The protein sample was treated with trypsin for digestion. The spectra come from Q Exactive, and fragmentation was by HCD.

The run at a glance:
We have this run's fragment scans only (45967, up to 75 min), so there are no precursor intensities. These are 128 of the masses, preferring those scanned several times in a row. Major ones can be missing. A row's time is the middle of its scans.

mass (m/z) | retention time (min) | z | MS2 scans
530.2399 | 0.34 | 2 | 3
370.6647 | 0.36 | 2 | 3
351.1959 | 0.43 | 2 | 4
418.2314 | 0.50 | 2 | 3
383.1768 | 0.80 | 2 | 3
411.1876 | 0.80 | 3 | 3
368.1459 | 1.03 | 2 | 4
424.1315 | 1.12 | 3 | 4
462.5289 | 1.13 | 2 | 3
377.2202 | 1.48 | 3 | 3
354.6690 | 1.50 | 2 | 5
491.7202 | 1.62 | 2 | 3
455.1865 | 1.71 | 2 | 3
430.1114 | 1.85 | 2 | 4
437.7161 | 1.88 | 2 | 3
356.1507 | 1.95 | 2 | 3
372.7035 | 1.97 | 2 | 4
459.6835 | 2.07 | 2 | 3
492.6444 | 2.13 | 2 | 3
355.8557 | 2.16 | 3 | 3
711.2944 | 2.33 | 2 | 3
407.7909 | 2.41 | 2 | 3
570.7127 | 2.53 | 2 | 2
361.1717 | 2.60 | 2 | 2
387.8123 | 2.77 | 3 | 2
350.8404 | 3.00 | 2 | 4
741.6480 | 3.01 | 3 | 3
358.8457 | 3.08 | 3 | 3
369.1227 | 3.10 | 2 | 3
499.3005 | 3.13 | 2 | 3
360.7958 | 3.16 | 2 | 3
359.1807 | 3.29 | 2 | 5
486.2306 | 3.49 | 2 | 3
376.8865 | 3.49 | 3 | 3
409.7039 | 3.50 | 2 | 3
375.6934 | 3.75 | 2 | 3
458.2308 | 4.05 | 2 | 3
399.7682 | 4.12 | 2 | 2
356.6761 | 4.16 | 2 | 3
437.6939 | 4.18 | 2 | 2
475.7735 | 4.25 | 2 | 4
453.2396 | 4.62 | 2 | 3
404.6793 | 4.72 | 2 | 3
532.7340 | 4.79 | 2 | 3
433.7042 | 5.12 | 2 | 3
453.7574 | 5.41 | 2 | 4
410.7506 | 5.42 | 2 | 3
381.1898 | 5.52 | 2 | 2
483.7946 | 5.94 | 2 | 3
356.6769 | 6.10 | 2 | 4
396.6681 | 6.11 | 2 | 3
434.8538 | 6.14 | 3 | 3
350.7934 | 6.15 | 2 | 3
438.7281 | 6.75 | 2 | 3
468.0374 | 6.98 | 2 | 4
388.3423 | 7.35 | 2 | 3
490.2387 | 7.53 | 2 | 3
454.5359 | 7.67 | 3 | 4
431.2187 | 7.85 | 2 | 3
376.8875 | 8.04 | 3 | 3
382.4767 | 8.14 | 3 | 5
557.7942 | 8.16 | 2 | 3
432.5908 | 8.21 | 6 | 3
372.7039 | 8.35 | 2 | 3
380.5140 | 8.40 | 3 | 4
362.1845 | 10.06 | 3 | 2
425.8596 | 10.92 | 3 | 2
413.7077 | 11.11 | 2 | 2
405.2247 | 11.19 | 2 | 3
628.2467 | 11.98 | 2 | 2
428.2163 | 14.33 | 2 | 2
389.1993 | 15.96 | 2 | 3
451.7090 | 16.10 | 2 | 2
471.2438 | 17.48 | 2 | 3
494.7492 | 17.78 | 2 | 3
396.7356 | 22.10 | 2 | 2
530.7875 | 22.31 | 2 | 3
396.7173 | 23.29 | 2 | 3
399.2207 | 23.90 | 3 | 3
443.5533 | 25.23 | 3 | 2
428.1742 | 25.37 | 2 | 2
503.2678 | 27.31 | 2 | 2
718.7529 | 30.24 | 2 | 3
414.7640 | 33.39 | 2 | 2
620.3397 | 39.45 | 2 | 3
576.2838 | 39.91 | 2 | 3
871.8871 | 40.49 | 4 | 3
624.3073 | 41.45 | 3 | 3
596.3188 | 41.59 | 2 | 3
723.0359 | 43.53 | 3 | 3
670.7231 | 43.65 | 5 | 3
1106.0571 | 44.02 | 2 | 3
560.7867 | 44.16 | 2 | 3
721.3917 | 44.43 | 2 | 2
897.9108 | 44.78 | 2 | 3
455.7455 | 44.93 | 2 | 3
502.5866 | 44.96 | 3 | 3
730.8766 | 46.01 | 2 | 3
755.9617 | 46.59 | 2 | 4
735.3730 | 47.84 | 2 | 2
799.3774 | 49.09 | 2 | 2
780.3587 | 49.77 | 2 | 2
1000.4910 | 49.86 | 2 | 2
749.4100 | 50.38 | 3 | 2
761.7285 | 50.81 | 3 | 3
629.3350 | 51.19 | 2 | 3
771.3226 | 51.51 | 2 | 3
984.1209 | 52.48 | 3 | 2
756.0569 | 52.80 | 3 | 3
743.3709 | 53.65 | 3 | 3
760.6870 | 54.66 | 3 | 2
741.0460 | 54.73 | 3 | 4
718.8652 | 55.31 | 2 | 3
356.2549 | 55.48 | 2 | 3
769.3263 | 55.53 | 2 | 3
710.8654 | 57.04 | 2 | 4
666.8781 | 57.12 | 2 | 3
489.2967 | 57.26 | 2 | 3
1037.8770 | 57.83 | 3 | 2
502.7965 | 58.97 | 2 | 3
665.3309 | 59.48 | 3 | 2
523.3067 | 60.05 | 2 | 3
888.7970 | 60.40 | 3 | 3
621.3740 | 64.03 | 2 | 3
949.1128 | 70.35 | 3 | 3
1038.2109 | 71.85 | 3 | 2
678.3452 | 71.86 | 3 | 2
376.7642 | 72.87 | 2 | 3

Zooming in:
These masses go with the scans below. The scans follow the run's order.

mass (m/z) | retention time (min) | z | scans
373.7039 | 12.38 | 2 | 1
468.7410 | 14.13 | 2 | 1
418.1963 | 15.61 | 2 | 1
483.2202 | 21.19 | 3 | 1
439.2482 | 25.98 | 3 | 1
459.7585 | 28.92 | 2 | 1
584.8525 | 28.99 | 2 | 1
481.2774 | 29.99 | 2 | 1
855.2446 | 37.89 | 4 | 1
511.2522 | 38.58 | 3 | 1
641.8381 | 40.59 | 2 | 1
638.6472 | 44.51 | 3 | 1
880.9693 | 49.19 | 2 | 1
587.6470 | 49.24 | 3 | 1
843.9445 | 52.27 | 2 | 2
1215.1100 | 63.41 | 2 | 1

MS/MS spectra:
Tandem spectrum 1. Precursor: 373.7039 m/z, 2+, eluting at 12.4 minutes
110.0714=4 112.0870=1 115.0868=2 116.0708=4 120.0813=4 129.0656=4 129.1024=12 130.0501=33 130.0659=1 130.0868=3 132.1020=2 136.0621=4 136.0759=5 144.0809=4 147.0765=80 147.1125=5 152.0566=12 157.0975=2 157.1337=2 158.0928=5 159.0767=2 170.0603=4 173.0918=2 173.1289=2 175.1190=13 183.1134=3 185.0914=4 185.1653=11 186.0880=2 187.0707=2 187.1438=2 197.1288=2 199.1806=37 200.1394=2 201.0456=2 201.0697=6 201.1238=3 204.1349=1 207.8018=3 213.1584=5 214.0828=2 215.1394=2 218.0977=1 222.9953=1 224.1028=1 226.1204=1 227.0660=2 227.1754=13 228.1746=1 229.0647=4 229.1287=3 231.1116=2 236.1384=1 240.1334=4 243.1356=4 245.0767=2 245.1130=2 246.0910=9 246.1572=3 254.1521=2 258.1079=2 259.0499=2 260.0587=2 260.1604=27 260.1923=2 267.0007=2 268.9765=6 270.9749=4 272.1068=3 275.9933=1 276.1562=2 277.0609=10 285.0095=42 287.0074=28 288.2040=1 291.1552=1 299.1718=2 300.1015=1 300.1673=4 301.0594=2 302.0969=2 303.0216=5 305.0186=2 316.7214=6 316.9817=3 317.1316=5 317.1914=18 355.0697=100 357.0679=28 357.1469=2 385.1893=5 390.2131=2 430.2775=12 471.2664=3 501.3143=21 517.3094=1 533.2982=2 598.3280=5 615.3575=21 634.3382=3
Best match: MNAIAAR
Reliability: confident
Annotated peaks: {"Imm-R-NH3": 112.0870, "y1-NH3": 158.0928, "y1": 175.1190, "a2": 218.0977, "b2-NH3": 229.0647, "y2-NH3": 229.1287, "b2": 246.0910, "y2": 246.1572, "b3-NH3": 300.1015, "y3-NH3": 300.1673, "b3": 317.1316, "y3": 317.1914, "y4": 430.2775, "y5": 501.3143, "y6-NH3": 598.3280, "y6": 615.3575}

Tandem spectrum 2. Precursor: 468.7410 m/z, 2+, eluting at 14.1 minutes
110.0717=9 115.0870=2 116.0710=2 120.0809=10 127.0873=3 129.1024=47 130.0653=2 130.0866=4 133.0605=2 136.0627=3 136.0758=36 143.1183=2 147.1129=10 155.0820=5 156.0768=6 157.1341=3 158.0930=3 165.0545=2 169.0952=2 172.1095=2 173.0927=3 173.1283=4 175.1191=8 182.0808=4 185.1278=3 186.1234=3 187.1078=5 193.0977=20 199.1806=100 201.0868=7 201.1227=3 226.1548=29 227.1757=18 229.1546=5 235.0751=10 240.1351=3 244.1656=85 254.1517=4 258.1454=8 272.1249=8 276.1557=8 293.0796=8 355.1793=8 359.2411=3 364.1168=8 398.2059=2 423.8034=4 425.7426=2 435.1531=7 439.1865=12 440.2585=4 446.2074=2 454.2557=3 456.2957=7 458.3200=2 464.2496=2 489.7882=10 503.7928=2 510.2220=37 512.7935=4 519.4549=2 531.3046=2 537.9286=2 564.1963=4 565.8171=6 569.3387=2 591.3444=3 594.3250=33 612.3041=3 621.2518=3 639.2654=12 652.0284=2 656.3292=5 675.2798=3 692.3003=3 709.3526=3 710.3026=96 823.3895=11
Best match: LLAEM(ox)ESK
Reliability: leaning
Other contenders: LLAEM(ox)SEK - doubtful
The peaks leave doubt about the order of one residue pair.
Annotated peaks (first sequence): {"y1-H2O": 129.1024, "y1-NH3": 130.0866, "y1": 147.1129, "a2": 199.1806, "b2": 227.1757, "int M(ox)ES": 364.1168, "y4": 510.2220, "y5-H2O": 621.2518, "y5": 639.2654, "y6": 710.3026, "y7": 823.3895}

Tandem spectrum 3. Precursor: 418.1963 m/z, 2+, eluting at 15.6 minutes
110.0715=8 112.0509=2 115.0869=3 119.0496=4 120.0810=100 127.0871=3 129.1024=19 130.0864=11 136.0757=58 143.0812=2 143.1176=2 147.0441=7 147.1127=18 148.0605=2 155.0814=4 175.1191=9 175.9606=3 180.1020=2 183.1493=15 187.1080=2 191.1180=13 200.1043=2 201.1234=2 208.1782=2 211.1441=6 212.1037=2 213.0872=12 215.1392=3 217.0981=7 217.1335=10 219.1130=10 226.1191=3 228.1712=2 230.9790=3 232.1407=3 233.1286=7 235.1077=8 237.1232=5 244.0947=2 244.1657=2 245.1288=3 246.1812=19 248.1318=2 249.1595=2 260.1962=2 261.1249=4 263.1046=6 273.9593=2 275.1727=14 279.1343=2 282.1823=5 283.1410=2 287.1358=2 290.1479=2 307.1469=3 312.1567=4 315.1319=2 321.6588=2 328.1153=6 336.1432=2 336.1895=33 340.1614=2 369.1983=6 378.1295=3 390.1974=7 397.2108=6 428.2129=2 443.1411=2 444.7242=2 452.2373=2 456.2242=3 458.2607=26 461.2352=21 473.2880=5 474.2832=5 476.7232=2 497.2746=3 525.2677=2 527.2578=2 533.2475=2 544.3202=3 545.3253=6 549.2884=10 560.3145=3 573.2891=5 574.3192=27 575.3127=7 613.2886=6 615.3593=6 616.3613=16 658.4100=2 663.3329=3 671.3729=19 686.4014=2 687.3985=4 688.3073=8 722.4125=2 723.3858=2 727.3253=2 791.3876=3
Best match: FDDPDVK
Reliability: confident
Annotated peaks: {"Imm-F": 120.0810, "y1-H2O": 129.1024, "y1-NH3": 130.0864, "y1": 147.1127, "y2-H2O": 228.1712, "a2": 235.1077, "y2": 246.1812, "b2": 263.1046, "int PDV": 312.1567, "int DDP": 328.1153, "b3": 378.1295, "int DDPD": 443.1411, "y4": 458.2607, "y5": 573.2891}

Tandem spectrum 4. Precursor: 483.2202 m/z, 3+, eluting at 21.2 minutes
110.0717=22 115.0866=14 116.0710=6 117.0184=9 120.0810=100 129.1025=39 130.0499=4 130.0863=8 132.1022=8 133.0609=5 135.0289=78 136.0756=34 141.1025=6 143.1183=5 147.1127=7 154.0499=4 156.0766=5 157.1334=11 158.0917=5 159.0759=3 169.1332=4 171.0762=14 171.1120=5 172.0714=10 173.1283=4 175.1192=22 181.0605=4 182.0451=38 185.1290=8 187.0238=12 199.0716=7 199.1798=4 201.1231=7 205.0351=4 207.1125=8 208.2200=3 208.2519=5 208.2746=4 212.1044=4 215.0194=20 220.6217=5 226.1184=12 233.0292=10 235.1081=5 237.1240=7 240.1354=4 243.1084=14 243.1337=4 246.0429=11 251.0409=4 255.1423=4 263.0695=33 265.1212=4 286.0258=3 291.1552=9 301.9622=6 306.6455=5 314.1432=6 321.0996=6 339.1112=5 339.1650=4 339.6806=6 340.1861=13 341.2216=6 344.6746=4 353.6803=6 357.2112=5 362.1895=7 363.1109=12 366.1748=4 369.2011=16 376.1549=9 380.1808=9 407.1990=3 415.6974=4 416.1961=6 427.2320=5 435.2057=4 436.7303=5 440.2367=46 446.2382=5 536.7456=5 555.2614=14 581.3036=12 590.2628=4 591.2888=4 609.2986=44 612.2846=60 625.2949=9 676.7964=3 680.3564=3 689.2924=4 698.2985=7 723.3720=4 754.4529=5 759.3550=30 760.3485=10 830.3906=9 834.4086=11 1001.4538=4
Best match: DM(ox)LAGNAFGDAGHR
Reliability: confident
Annotated peaks: {"Imm-H": 110.0717, "Imm-F": 120.0810, "y1-NH3": 158.0917, "y1": 175.1192, "b2-CH4SO": 199.0716, "y4 2+": 220.6217, "int AGN": 243.1084, "b2": 263.0695, "y6 2+": 306.6455, "int AGNA": 314.1432, "y3": 369.2011, "b3": 376.1549, "y7 2+": 380.1808, "y8 2+": 415.6974, "y4": 440.2367, "y11 2+": 536.7456, "y5": 555.2614, "y6": 612.2846, "b7-CH4SO": 625.2949, "b7": 689.2924, "y7": 759.3550, "y8": 830.3906, "y10": 1001.4538}

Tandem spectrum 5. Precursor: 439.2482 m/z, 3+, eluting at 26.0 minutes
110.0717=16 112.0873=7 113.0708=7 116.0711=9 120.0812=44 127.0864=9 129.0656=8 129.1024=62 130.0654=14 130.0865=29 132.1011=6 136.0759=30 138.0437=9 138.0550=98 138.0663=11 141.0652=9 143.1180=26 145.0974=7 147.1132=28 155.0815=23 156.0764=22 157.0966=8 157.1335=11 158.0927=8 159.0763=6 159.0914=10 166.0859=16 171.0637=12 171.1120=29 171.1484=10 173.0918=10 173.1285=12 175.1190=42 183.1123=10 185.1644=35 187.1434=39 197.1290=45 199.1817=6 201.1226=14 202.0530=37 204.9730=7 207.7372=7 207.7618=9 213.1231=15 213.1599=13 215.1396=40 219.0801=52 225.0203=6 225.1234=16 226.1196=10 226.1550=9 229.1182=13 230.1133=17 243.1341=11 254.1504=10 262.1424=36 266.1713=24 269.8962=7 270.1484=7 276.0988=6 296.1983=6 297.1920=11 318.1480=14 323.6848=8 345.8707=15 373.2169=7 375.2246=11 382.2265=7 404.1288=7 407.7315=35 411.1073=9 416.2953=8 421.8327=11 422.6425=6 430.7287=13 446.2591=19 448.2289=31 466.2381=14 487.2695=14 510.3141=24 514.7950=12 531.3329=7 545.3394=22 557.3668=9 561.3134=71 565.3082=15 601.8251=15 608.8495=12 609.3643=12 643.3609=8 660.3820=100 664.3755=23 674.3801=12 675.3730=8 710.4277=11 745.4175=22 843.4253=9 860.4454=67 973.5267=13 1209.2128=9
Best match: LGATLDAEELKR
Reliability: confident
Annotated peaks: {"Imm-R-NH3": 112.0873, "a2": 143.1180, "y1-NH3": 158.0927, "b2": 171.1120, "y1": 175.1190, "y6 2+": 373.2169, "y3": 416.2953, "y7 2+": 430.7287, "y8 2+": 487.2695, "y4": 545.3394, "y11 2+": 601.8251, "y5": 674.3801, "y6": 745.4175, "y7-NH3": 843.4253, "y7": 860.4454, "y8": 973.5267}

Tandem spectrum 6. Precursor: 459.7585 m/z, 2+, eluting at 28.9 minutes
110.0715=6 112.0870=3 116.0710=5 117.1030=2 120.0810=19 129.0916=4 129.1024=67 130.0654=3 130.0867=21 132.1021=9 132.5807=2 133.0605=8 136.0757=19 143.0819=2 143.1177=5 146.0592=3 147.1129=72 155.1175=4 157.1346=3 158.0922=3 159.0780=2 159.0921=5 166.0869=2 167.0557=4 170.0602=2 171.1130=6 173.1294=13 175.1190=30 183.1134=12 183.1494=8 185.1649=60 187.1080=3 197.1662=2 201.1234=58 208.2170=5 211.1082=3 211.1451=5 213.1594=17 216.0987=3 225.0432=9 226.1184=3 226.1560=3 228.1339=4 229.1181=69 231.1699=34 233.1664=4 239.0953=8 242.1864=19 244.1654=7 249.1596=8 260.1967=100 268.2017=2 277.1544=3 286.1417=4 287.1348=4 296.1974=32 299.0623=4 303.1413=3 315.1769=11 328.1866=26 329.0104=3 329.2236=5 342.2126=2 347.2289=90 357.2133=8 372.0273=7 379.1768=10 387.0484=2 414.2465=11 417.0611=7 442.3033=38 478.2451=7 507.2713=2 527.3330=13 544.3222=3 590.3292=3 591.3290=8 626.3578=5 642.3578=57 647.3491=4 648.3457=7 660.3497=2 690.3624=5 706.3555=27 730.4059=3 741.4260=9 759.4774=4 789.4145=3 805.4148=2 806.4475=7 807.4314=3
Best match: LVDLVGM(ox)R
Reliability: fairly confident
Annotated peaks: {"Imm-R-NH3": 112.0870, "y1-NH3": 158.0922, "y1": 175.1190, "a2": 185.1649, "b2": 213.1594, "y3-CH4SO": 315.1769, "b3": 328.1866, "y3": 379.1768, "y4-CH4SO": 414.2465, "y4": 478.2451, "y5-CH4SO": 527.3330, "y5": 591.3290, "y6-CH4SO": 642.3578, "y6": 706.3555, "y7-CH4SO": 741.4260}

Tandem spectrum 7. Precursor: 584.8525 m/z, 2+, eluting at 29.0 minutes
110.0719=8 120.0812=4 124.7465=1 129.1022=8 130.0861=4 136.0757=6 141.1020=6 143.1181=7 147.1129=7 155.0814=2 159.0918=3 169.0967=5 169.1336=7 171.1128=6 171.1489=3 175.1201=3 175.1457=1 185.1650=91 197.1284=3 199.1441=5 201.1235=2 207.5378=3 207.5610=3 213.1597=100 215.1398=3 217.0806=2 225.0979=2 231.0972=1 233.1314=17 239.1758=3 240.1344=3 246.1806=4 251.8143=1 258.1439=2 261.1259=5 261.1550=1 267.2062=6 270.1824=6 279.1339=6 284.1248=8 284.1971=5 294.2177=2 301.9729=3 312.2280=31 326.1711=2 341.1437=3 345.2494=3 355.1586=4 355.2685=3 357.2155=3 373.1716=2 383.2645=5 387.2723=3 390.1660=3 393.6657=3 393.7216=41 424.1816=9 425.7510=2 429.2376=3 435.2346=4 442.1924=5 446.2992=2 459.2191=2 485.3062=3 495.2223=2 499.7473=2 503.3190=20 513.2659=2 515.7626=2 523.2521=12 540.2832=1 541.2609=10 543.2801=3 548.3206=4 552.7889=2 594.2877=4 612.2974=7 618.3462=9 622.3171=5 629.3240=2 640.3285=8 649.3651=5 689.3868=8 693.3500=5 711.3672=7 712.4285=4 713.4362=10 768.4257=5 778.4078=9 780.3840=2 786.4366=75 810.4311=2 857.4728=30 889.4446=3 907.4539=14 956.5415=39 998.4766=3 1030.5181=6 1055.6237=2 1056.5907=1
Best match: IVVAPADGTVVK
Reliability: confident
Annotated peaks: {"y1-H2O": 129.1022, "y1-NH3": 130.0861, "int AP-CO": 141.1020, "int VA-CO": 143.1181, "y1": 147.1129, "int AP": 169.0967, "int VA": 171.1128, "int VV-CO": 171.1489, "a2": 185.1650, "int VV": 199.1441, "int TV": 201.1235, "b2": 213.1597, "int APA": 240.1344, "y2": 246.1806, "int GTV": 258.1439, "int VVA": 270.1824, "int PAD": 284.1248, "b3-H2O": 294.2177, "b3": 312.2280, "int PADG": 341.1437, "y3": 345.2494, "int APAD": 355.1586, "a4": 355.2685, "int GTVV": 357.2155, "int DGTV": 373.1716, "b4": 383.2645, "y8 2+": 393.7216, "y9 2+": 429.2376, "int PADGT": 442.1924, "y4": 446.2992, "y5-H2O": 485.3062, "y5": 503.3190, "int PADGTV": 541.2609, "y6": 618.3462, "y7": 689.3868, "y8-H2O": 768.4257, "y8": 786.4366, "y9": 857.4728, "y10": 956.5415}

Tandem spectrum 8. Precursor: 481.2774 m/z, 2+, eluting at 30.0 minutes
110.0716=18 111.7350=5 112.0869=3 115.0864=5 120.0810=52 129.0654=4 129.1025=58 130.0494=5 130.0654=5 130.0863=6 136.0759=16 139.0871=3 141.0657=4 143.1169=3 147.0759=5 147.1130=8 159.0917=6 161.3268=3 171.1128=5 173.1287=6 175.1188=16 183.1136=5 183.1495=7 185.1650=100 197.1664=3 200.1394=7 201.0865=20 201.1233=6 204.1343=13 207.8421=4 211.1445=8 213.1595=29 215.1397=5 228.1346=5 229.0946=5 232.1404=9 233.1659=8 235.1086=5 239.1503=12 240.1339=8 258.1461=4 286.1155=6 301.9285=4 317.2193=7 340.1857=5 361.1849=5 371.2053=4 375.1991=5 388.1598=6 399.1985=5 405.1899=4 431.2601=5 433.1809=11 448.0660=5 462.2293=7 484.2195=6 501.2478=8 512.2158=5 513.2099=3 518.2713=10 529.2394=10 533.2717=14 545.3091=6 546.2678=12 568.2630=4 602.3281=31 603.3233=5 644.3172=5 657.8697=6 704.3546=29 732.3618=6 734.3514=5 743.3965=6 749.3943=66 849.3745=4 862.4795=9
Best match: VLFGNNIGK
Reliability: confident
Annotated peaks: {"Imm-F": 120.0810, "y1-H2O": 129.1025, "y1-NH3": 130.0863, "int IG-CO": 143.1169, "y1": 147.1130, "int IG": 171.1128, "a2": 185.1650, "int NI-CO": 200.1394, "y2": 204.1343, "b2": 213.1595, "int NI": 228.1346, "int NN": 229.0946, "int GNN": 286.1155, "y3": 317.2193, "y7 2+": 375.1991, "int GNNI": 399.1985, "y4": 431.2601, "int FGNN": 433.1809, "y5": 545.3091, "y6": 602.3281, "y7-NH3": 732.3618, "y7": 749.3943, "y8": 862.4795}

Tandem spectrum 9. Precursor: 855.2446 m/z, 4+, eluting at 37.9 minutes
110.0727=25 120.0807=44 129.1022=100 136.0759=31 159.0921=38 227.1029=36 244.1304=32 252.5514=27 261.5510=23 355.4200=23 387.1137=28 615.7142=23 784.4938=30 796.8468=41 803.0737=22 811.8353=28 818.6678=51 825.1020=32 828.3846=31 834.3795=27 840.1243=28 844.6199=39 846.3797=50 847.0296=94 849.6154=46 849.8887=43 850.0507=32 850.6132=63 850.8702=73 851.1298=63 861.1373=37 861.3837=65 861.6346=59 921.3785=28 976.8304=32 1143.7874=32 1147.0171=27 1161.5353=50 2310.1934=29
Best match: no confident match

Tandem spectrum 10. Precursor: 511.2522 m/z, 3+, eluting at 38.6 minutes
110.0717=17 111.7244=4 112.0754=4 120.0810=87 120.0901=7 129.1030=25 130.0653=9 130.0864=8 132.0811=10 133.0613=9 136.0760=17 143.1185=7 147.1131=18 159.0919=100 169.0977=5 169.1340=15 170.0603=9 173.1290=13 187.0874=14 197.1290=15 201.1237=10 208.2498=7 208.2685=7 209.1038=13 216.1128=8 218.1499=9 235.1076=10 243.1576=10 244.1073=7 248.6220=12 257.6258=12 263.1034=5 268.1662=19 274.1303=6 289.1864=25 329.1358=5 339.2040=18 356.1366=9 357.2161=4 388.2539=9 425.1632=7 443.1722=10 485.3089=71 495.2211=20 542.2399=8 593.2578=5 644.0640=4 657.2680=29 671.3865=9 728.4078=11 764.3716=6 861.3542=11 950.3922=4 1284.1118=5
Best match: HAM(ox)SVDFGWPVAAK
Reliability: confident
Annotated peaks: {"Imm-H": 110.0717, "Imm-F": 120.0810, "y1-H2O": 129.1030, "y1-NH3": 130.0864, "y1": 147.1131, "Imm-W": 159.0919, "int PV-CO": 169.1340, "int PV": 197.1290, "y2-NH3": 201.1237, "b2": 209.1038, "int GW-CO": 216.1128, "y2": 218.1499, "int DF-CO": 235.1076, "y5 2+": 243.1576, "int GW": 244.1073, "int DF": 263.1034, "int PVA": 268.1662, "y3": 289.1864, "b6 2+": 329.1358, "int PVAA": 339.2040, "b3": 356.1366, "y4": 388.2539, "b4-H2O": 425.1632, "b4": 443.1722, "y5": 485.3089, "b5": 542.2399, "b6": 657.2680, "y6": 671.3865, "y7": 728.4078, "b8": 861.3542}

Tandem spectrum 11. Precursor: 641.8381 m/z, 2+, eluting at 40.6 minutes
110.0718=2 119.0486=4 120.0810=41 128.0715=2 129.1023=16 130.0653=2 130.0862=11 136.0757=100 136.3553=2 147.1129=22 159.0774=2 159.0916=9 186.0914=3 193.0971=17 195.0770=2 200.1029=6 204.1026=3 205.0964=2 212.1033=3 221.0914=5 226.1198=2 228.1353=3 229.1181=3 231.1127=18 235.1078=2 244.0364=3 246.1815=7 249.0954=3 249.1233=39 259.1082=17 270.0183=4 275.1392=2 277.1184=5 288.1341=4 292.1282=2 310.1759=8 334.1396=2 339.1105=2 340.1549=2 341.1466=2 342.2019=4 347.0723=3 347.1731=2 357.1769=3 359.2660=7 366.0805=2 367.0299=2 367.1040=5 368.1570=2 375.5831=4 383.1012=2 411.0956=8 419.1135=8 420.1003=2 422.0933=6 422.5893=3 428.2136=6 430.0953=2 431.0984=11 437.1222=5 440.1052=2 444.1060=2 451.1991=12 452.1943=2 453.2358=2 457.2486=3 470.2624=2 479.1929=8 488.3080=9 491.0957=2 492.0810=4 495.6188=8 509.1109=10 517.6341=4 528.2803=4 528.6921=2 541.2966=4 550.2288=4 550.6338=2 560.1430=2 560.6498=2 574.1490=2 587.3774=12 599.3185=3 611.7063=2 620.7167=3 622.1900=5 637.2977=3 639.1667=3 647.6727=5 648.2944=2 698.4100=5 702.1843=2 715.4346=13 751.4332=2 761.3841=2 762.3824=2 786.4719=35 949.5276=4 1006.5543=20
Best match: EFGYAQVEIVK
Reliability: confident
Annotated peaks: {"Imm-F": 120.0810, "y1-H2O": 129.1023, "y1-NH3": 130.0862, "Imm-Y": 136.0757, "y1": 147.1129, "int GY-CO": 193.0971, "int AQ": 200.1029, "int FG": 205.0964, "int GY": 221.0914, "int QV": 228.1353, "int VE": 229.1181, "int YA": 235.1078, "y2": 246.1815, "a2": 249.1233, "b2-H2O": 259.1082, "b2": 277.1184, "int GYA": 292.1282, "b3": 334.1396, "int VEI": 342.2019, "int QVE": 357.1769, "y3": 359.2660, "int AQVE": 428.2136, "int QVEI": 470.2624, "b4-H2O": 479.1929, "y4": 488.3080, "b5-H2O": 550.2288, "y5": 587.3774, "y6-NH3": 698.4100, "y6": 715.4346, "y7": 786.4719, "y8": 949.5276, "y9": 1006.5543}

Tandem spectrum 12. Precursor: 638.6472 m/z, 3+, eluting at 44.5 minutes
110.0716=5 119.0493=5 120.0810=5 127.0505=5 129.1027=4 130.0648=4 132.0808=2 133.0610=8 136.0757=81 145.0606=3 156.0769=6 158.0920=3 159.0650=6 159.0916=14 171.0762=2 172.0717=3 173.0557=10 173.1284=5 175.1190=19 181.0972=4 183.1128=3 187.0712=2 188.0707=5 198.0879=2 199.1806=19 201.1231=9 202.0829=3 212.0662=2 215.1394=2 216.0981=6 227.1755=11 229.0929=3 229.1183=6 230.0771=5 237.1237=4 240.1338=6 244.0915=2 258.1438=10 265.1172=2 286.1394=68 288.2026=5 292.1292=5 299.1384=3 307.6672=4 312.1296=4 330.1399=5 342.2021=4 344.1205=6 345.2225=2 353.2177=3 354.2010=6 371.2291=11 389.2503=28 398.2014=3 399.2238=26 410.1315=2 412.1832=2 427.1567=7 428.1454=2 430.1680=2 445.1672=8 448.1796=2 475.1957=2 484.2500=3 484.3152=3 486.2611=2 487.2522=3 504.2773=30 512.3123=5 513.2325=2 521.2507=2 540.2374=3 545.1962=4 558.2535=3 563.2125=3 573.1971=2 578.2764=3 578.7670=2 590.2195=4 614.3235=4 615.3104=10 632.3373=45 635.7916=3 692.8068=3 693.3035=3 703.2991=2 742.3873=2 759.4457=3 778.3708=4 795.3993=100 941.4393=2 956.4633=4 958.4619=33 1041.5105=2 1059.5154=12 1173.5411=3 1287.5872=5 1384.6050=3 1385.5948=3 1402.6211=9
Best match: GDILIDGGNTYYQDTIR
Reliability: confident
Annotated peaks: {"Imm-Y": 136.0757, "a2": 145.0606, "y1-NH3": 158.0920, "int GN": 172.0717, "b2": 173.0557, "y1": 175.1190, "int NT-H2O": 198.0879, "int IL-CO": 199.1806, "int DI-CO": 201.1231, "int TI": 215.1394, "int NT": 216.0981, "int IL": 227.1755, "int GGN": 229.0929, "int DI": 229.1183, "int DGG": 230.0771, "int TY-CO": 237.1237, "int QD": 244.0915, "a3": 258.1438, "int TY": 265.1172, "b3": 286.1394, "y2": 288.2026, "int YQ": 292.1292, "y5-H2O 2+": 307.6672, "int GGNT": 330.1399, "int DIL": 342.2021, "int DGGN": 344.1205, "a4": 371.2291, "y3": 389.2503, "y6 2+": 398.2014, "b4": 399.2238, "a5": 484.3152, "y4-H2O": 486.2611, "y4-NH3": 487.2522, "y4": 504.2773, "b5": 512.3123, "y8-H2O 2+": 521.2507, "y9-H2O 2+": 578.2764, "y9-NH3 2+": 578.7670, "y5-H2O": 614.3235, "y5-NH3": 615.3104, "y5": 632.3373, "y11-NH3 2+": 635.7916, "y12-H2O 2+": 692.8068, "y12-NH3 2+": 693.3035, "y6-NH3": 778.3708, "y6": 795.3993, "y7-NH3": 941.4393, "b10": 956.4633, "y7": 958.4619, "y8": 1059.5154, "y9": 1173.5411, "y11": 1287.5872, "y12-H2O": 1384.6050, "y12-NH3": 1385.5948, "y12": 1402.6211}

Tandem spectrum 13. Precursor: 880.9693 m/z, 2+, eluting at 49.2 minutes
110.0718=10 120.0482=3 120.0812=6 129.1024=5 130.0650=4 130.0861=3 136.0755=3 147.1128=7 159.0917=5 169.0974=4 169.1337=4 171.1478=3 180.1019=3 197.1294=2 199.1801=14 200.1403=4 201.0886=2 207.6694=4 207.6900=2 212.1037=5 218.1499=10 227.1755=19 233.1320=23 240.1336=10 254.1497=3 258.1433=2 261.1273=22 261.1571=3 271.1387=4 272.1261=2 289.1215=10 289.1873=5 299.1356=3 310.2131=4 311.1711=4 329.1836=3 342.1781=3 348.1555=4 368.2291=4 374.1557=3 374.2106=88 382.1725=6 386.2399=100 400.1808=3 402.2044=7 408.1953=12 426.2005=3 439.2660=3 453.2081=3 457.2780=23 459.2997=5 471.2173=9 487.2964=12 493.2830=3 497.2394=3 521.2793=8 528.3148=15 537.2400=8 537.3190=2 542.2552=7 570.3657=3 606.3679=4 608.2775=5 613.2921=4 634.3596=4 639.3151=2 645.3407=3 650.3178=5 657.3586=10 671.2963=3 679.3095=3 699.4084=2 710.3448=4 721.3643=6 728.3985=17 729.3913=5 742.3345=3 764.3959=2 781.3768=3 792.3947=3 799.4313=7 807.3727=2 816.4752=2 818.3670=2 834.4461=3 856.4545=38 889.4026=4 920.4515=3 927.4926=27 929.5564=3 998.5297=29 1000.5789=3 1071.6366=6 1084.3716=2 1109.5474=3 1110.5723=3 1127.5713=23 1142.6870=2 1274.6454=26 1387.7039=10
Best match: LIM(ox)IFEAAGAAEAAPAAK
Reliability: confident
Annotated peaks: {"Imm-F": 120.0812, "y1-H2O": 129.1024, "y1-NH3": 130.0861, "y1": 147.1128, "int AP": 169.0974, "a2": 199.1801, "y2-H2O": 200.1403, "int EA": 201.0886, "y2": 218.1499, "b2": 227.1755, "int IM(ox)-CO": 233.1320, "int AAP": 240.1336, "int IM(ox)": 261.1273, "int AAGA": 271.1387, "int EAA": 272.1261, "y3": 289.1873, "b3-CH4SO": 310.2131, "int AAPA": 311.1711, "int FEA": 348.1555, "y4-H2O": 368.2291, "b3": 374.2106, "y4": 386.2399, "int M(ox)IF": 408.1953, "y5": 457.2780, "a4": 459.2997, "b4": 487.2964, "int IM(ox)IF": 521.2793, "y6": 528.3148, "int M(ox)IFE": 537.2400, "b5-CH4SO": 570.3657, "a5": 606.3679, "b5": 634.3596, "y7": 657.3586, "b6-CH4SO": 699.4084, "y8": 728.3985, "y9": 799.4313, "b7": 834.4461, "y10": 856.4545, "y11": 927.4926, "y12": 998.5297, "y13": 1127.5713, "y14": 1274.6454}

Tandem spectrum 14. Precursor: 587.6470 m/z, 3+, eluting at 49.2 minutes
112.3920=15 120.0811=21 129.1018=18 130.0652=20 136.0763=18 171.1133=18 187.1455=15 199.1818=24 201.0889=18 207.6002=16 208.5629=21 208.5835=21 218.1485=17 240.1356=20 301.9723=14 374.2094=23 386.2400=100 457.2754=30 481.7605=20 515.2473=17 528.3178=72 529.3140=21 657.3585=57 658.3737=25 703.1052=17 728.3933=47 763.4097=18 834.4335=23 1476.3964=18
Same neutral mass as scan 13, at another charge and at about the same time. The peaks in common include that scan's b3, b7, y2, y4, y5, y6, y7 and y8.
Best match: LIM(ox)IFEAAGAAEAAPAAK
Reliability: confident
Annotated peaks: {"Imm-F": 120.0811, "y1-H2O": 129.1018, "a2": 199.1818, "int EA": 201.0889, "y2": 218.1485, "int AAP": 240.1356, "b3": 374.2094, "y4": 386.2400, "y5": 457.2754, "y6": 528.3178, "y7": 657.3585, "y8": 728.3933, "b6": 763.4097, "b7": 834.4335}

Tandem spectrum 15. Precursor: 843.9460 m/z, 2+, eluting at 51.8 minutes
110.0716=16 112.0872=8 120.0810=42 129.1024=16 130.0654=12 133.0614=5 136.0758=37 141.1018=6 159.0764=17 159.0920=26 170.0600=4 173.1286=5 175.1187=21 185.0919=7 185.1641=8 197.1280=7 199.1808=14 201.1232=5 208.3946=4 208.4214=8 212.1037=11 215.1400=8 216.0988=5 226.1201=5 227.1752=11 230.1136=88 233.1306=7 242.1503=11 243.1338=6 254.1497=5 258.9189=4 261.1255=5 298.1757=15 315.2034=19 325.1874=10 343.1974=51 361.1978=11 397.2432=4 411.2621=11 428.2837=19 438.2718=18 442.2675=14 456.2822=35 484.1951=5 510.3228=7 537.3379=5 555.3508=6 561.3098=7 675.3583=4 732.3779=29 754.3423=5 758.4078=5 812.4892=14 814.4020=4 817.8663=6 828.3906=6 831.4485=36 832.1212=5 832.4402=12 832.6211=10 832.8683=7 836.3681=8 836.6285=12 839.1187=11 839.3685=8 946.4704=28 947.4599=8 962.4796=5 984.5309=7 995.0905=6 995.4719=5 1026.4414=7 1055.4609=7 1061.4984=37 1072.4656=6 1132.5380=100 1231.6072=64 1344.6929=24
Best match: TGALLVADDVGNTVWR
Reliability: confident
Annotated peaks: {"Imm-R-NH3": 112.0872, "b2": 159.0764, "Imm-W": 159.0920, "int TV-CO": 173.1286, "y1": 175.1187, "int LL-CO": 199.1808, "int TV": 201.1232, "b3-H2O": 212.1037, "int NT": 216.0988, "int LL": 227.1752, "b3": 230.1136, "int GAL": 242.1503, "a4": 315.2034, "b4-H2O": 325.1874, "b4": 343.1974, "y2": 361.1978, "a5": 428.2837, "b5-H2O": 438.2718, "b5": 456.2822, "b6-H2O": 537.3379, "b6": 555.3508, "y4": 561.3098, "y5": 675.3583, "y6": 732.3779, "y7": 831.4485, "y8": 946.4704, "y9": 1061.4984, "y10": 1132.5380, "y11": 1231.6072, "y12": 1344.6929}

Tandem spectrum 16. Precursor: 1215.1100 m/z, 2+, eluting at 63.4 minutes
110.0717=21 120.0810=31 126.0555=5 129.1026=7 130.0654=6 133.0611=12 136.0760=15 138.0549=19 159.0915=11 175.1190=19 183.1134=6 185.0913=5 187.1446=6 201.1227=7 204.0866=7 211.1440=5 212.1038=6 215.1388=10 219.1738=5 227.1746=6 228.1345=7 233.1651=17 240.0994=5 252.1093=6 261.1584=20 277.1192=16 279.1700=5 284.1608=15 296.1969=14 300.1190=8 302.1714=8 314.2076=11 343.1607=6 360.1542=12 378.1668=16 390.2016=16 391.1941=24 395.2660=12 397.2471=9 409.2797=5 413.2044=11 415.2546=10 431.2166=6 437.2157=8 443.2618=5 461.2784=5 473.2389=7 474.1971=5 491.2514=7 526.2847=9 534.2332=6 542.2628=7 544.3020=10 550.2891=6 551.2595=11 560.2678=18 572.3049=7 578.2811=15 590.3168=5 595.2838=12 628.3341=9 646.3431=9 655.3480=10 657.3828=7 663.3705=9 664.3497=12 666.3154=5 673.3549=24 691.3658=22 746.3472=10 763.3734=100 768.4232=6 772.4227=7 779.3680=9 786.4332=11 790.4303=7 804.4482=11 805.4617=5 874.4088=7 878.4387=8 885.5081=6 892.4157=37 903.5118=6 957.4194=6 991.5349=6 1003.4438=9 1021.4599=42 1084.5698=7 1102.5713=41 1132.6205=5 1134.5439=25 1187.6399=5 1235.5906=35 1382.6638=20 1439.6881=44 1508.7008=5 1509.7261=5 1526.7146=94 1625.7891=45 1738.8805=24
Best match: LFETSLLVSGFTIEEPAGFSER
Reliability: confident
Annotated peaks: {"Imm-F": 120.0810, "y1": 175.1190, "int SL-H2O": 183.1134, "int TI-CO": 187.1446, "int SL": 201.1227, "int TI": 215.1388, "int LL": 227.1746, "a2": 233.1651, "b2": 261.1584, "int FE": 277.1192, "int TSL-H2O": 284.1608, "int SLL-H2O": 296.1969, "int TSL": 302.1714, "int SLL": 314.2076, "int FET-H2O": 360.1542, "int FET": 378.1668, "b3": 390.2016, "y3": 391.1941, "int TSLL": 415.2546, "int ETSL": 431.2166, "b4-H2O": 473.2389, "b4": 491.2514, "a5": 550.2891, "b5-H2O": 560.2678, "b5": 578.2811, "y5": 595.2838, "a6": 663.3705, "y6": 666.3154, "b6-H2O": 673.3549, "b6": 691.3658, "y7-NH3": 746.3472, "y7": 763.3734, "b7-H2O": 786.4332, "b7": 804.4482, "y8-H2O": 874.4088, "b8-H2O": 885.5081, "y8": 892.4157, "b8": 903.5118, "y9-H2O": 1003.4438, "y9": 1021.4599, "y10": 1134.5439, "y11": 1235.5906, "y12": 1382.6638, "y13": 1439.6881, "y14-H2O": 1508.7008, "y14": 1526.7146, "y15": 1625.7891, "y16": 1738.8805}

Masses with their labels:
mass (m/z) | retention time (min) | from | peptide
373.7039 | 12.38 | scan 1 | MNAIAAR
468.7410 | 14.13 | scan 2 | LLAEM(ox)ESK (uncertain)
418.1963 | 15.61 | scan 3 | FDDPDVK
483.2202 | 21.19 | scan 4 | DM(ox)LAGNAFGDAGHR
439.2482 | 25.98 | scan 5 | LGATLDAEELKR
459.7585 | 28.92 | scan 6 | LVDLVGM(ox)R
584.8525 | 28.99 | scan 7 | IVVAPADGTVVK
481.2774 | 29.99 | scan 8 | VLFGNNIGK
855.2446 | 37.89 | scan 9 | no label
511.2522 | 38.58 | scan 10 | HAM(ox)SVDFGWPVAAK
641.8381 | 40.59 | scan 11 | EFGYAQVEIVK
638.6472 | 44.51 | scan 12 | GDILIDGGNTYYQDTIR
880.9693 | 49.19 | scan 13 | LIM(ox)IFEAAGAAEAAPAAK
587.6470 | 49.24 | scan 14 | LIM(ox)IFEAAGAAEAAPAAK
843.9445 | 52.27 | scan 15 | TGALLVADDVGNTVWR
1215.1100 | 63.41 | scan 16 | LFETSLLVSGFTIEEPAGFSER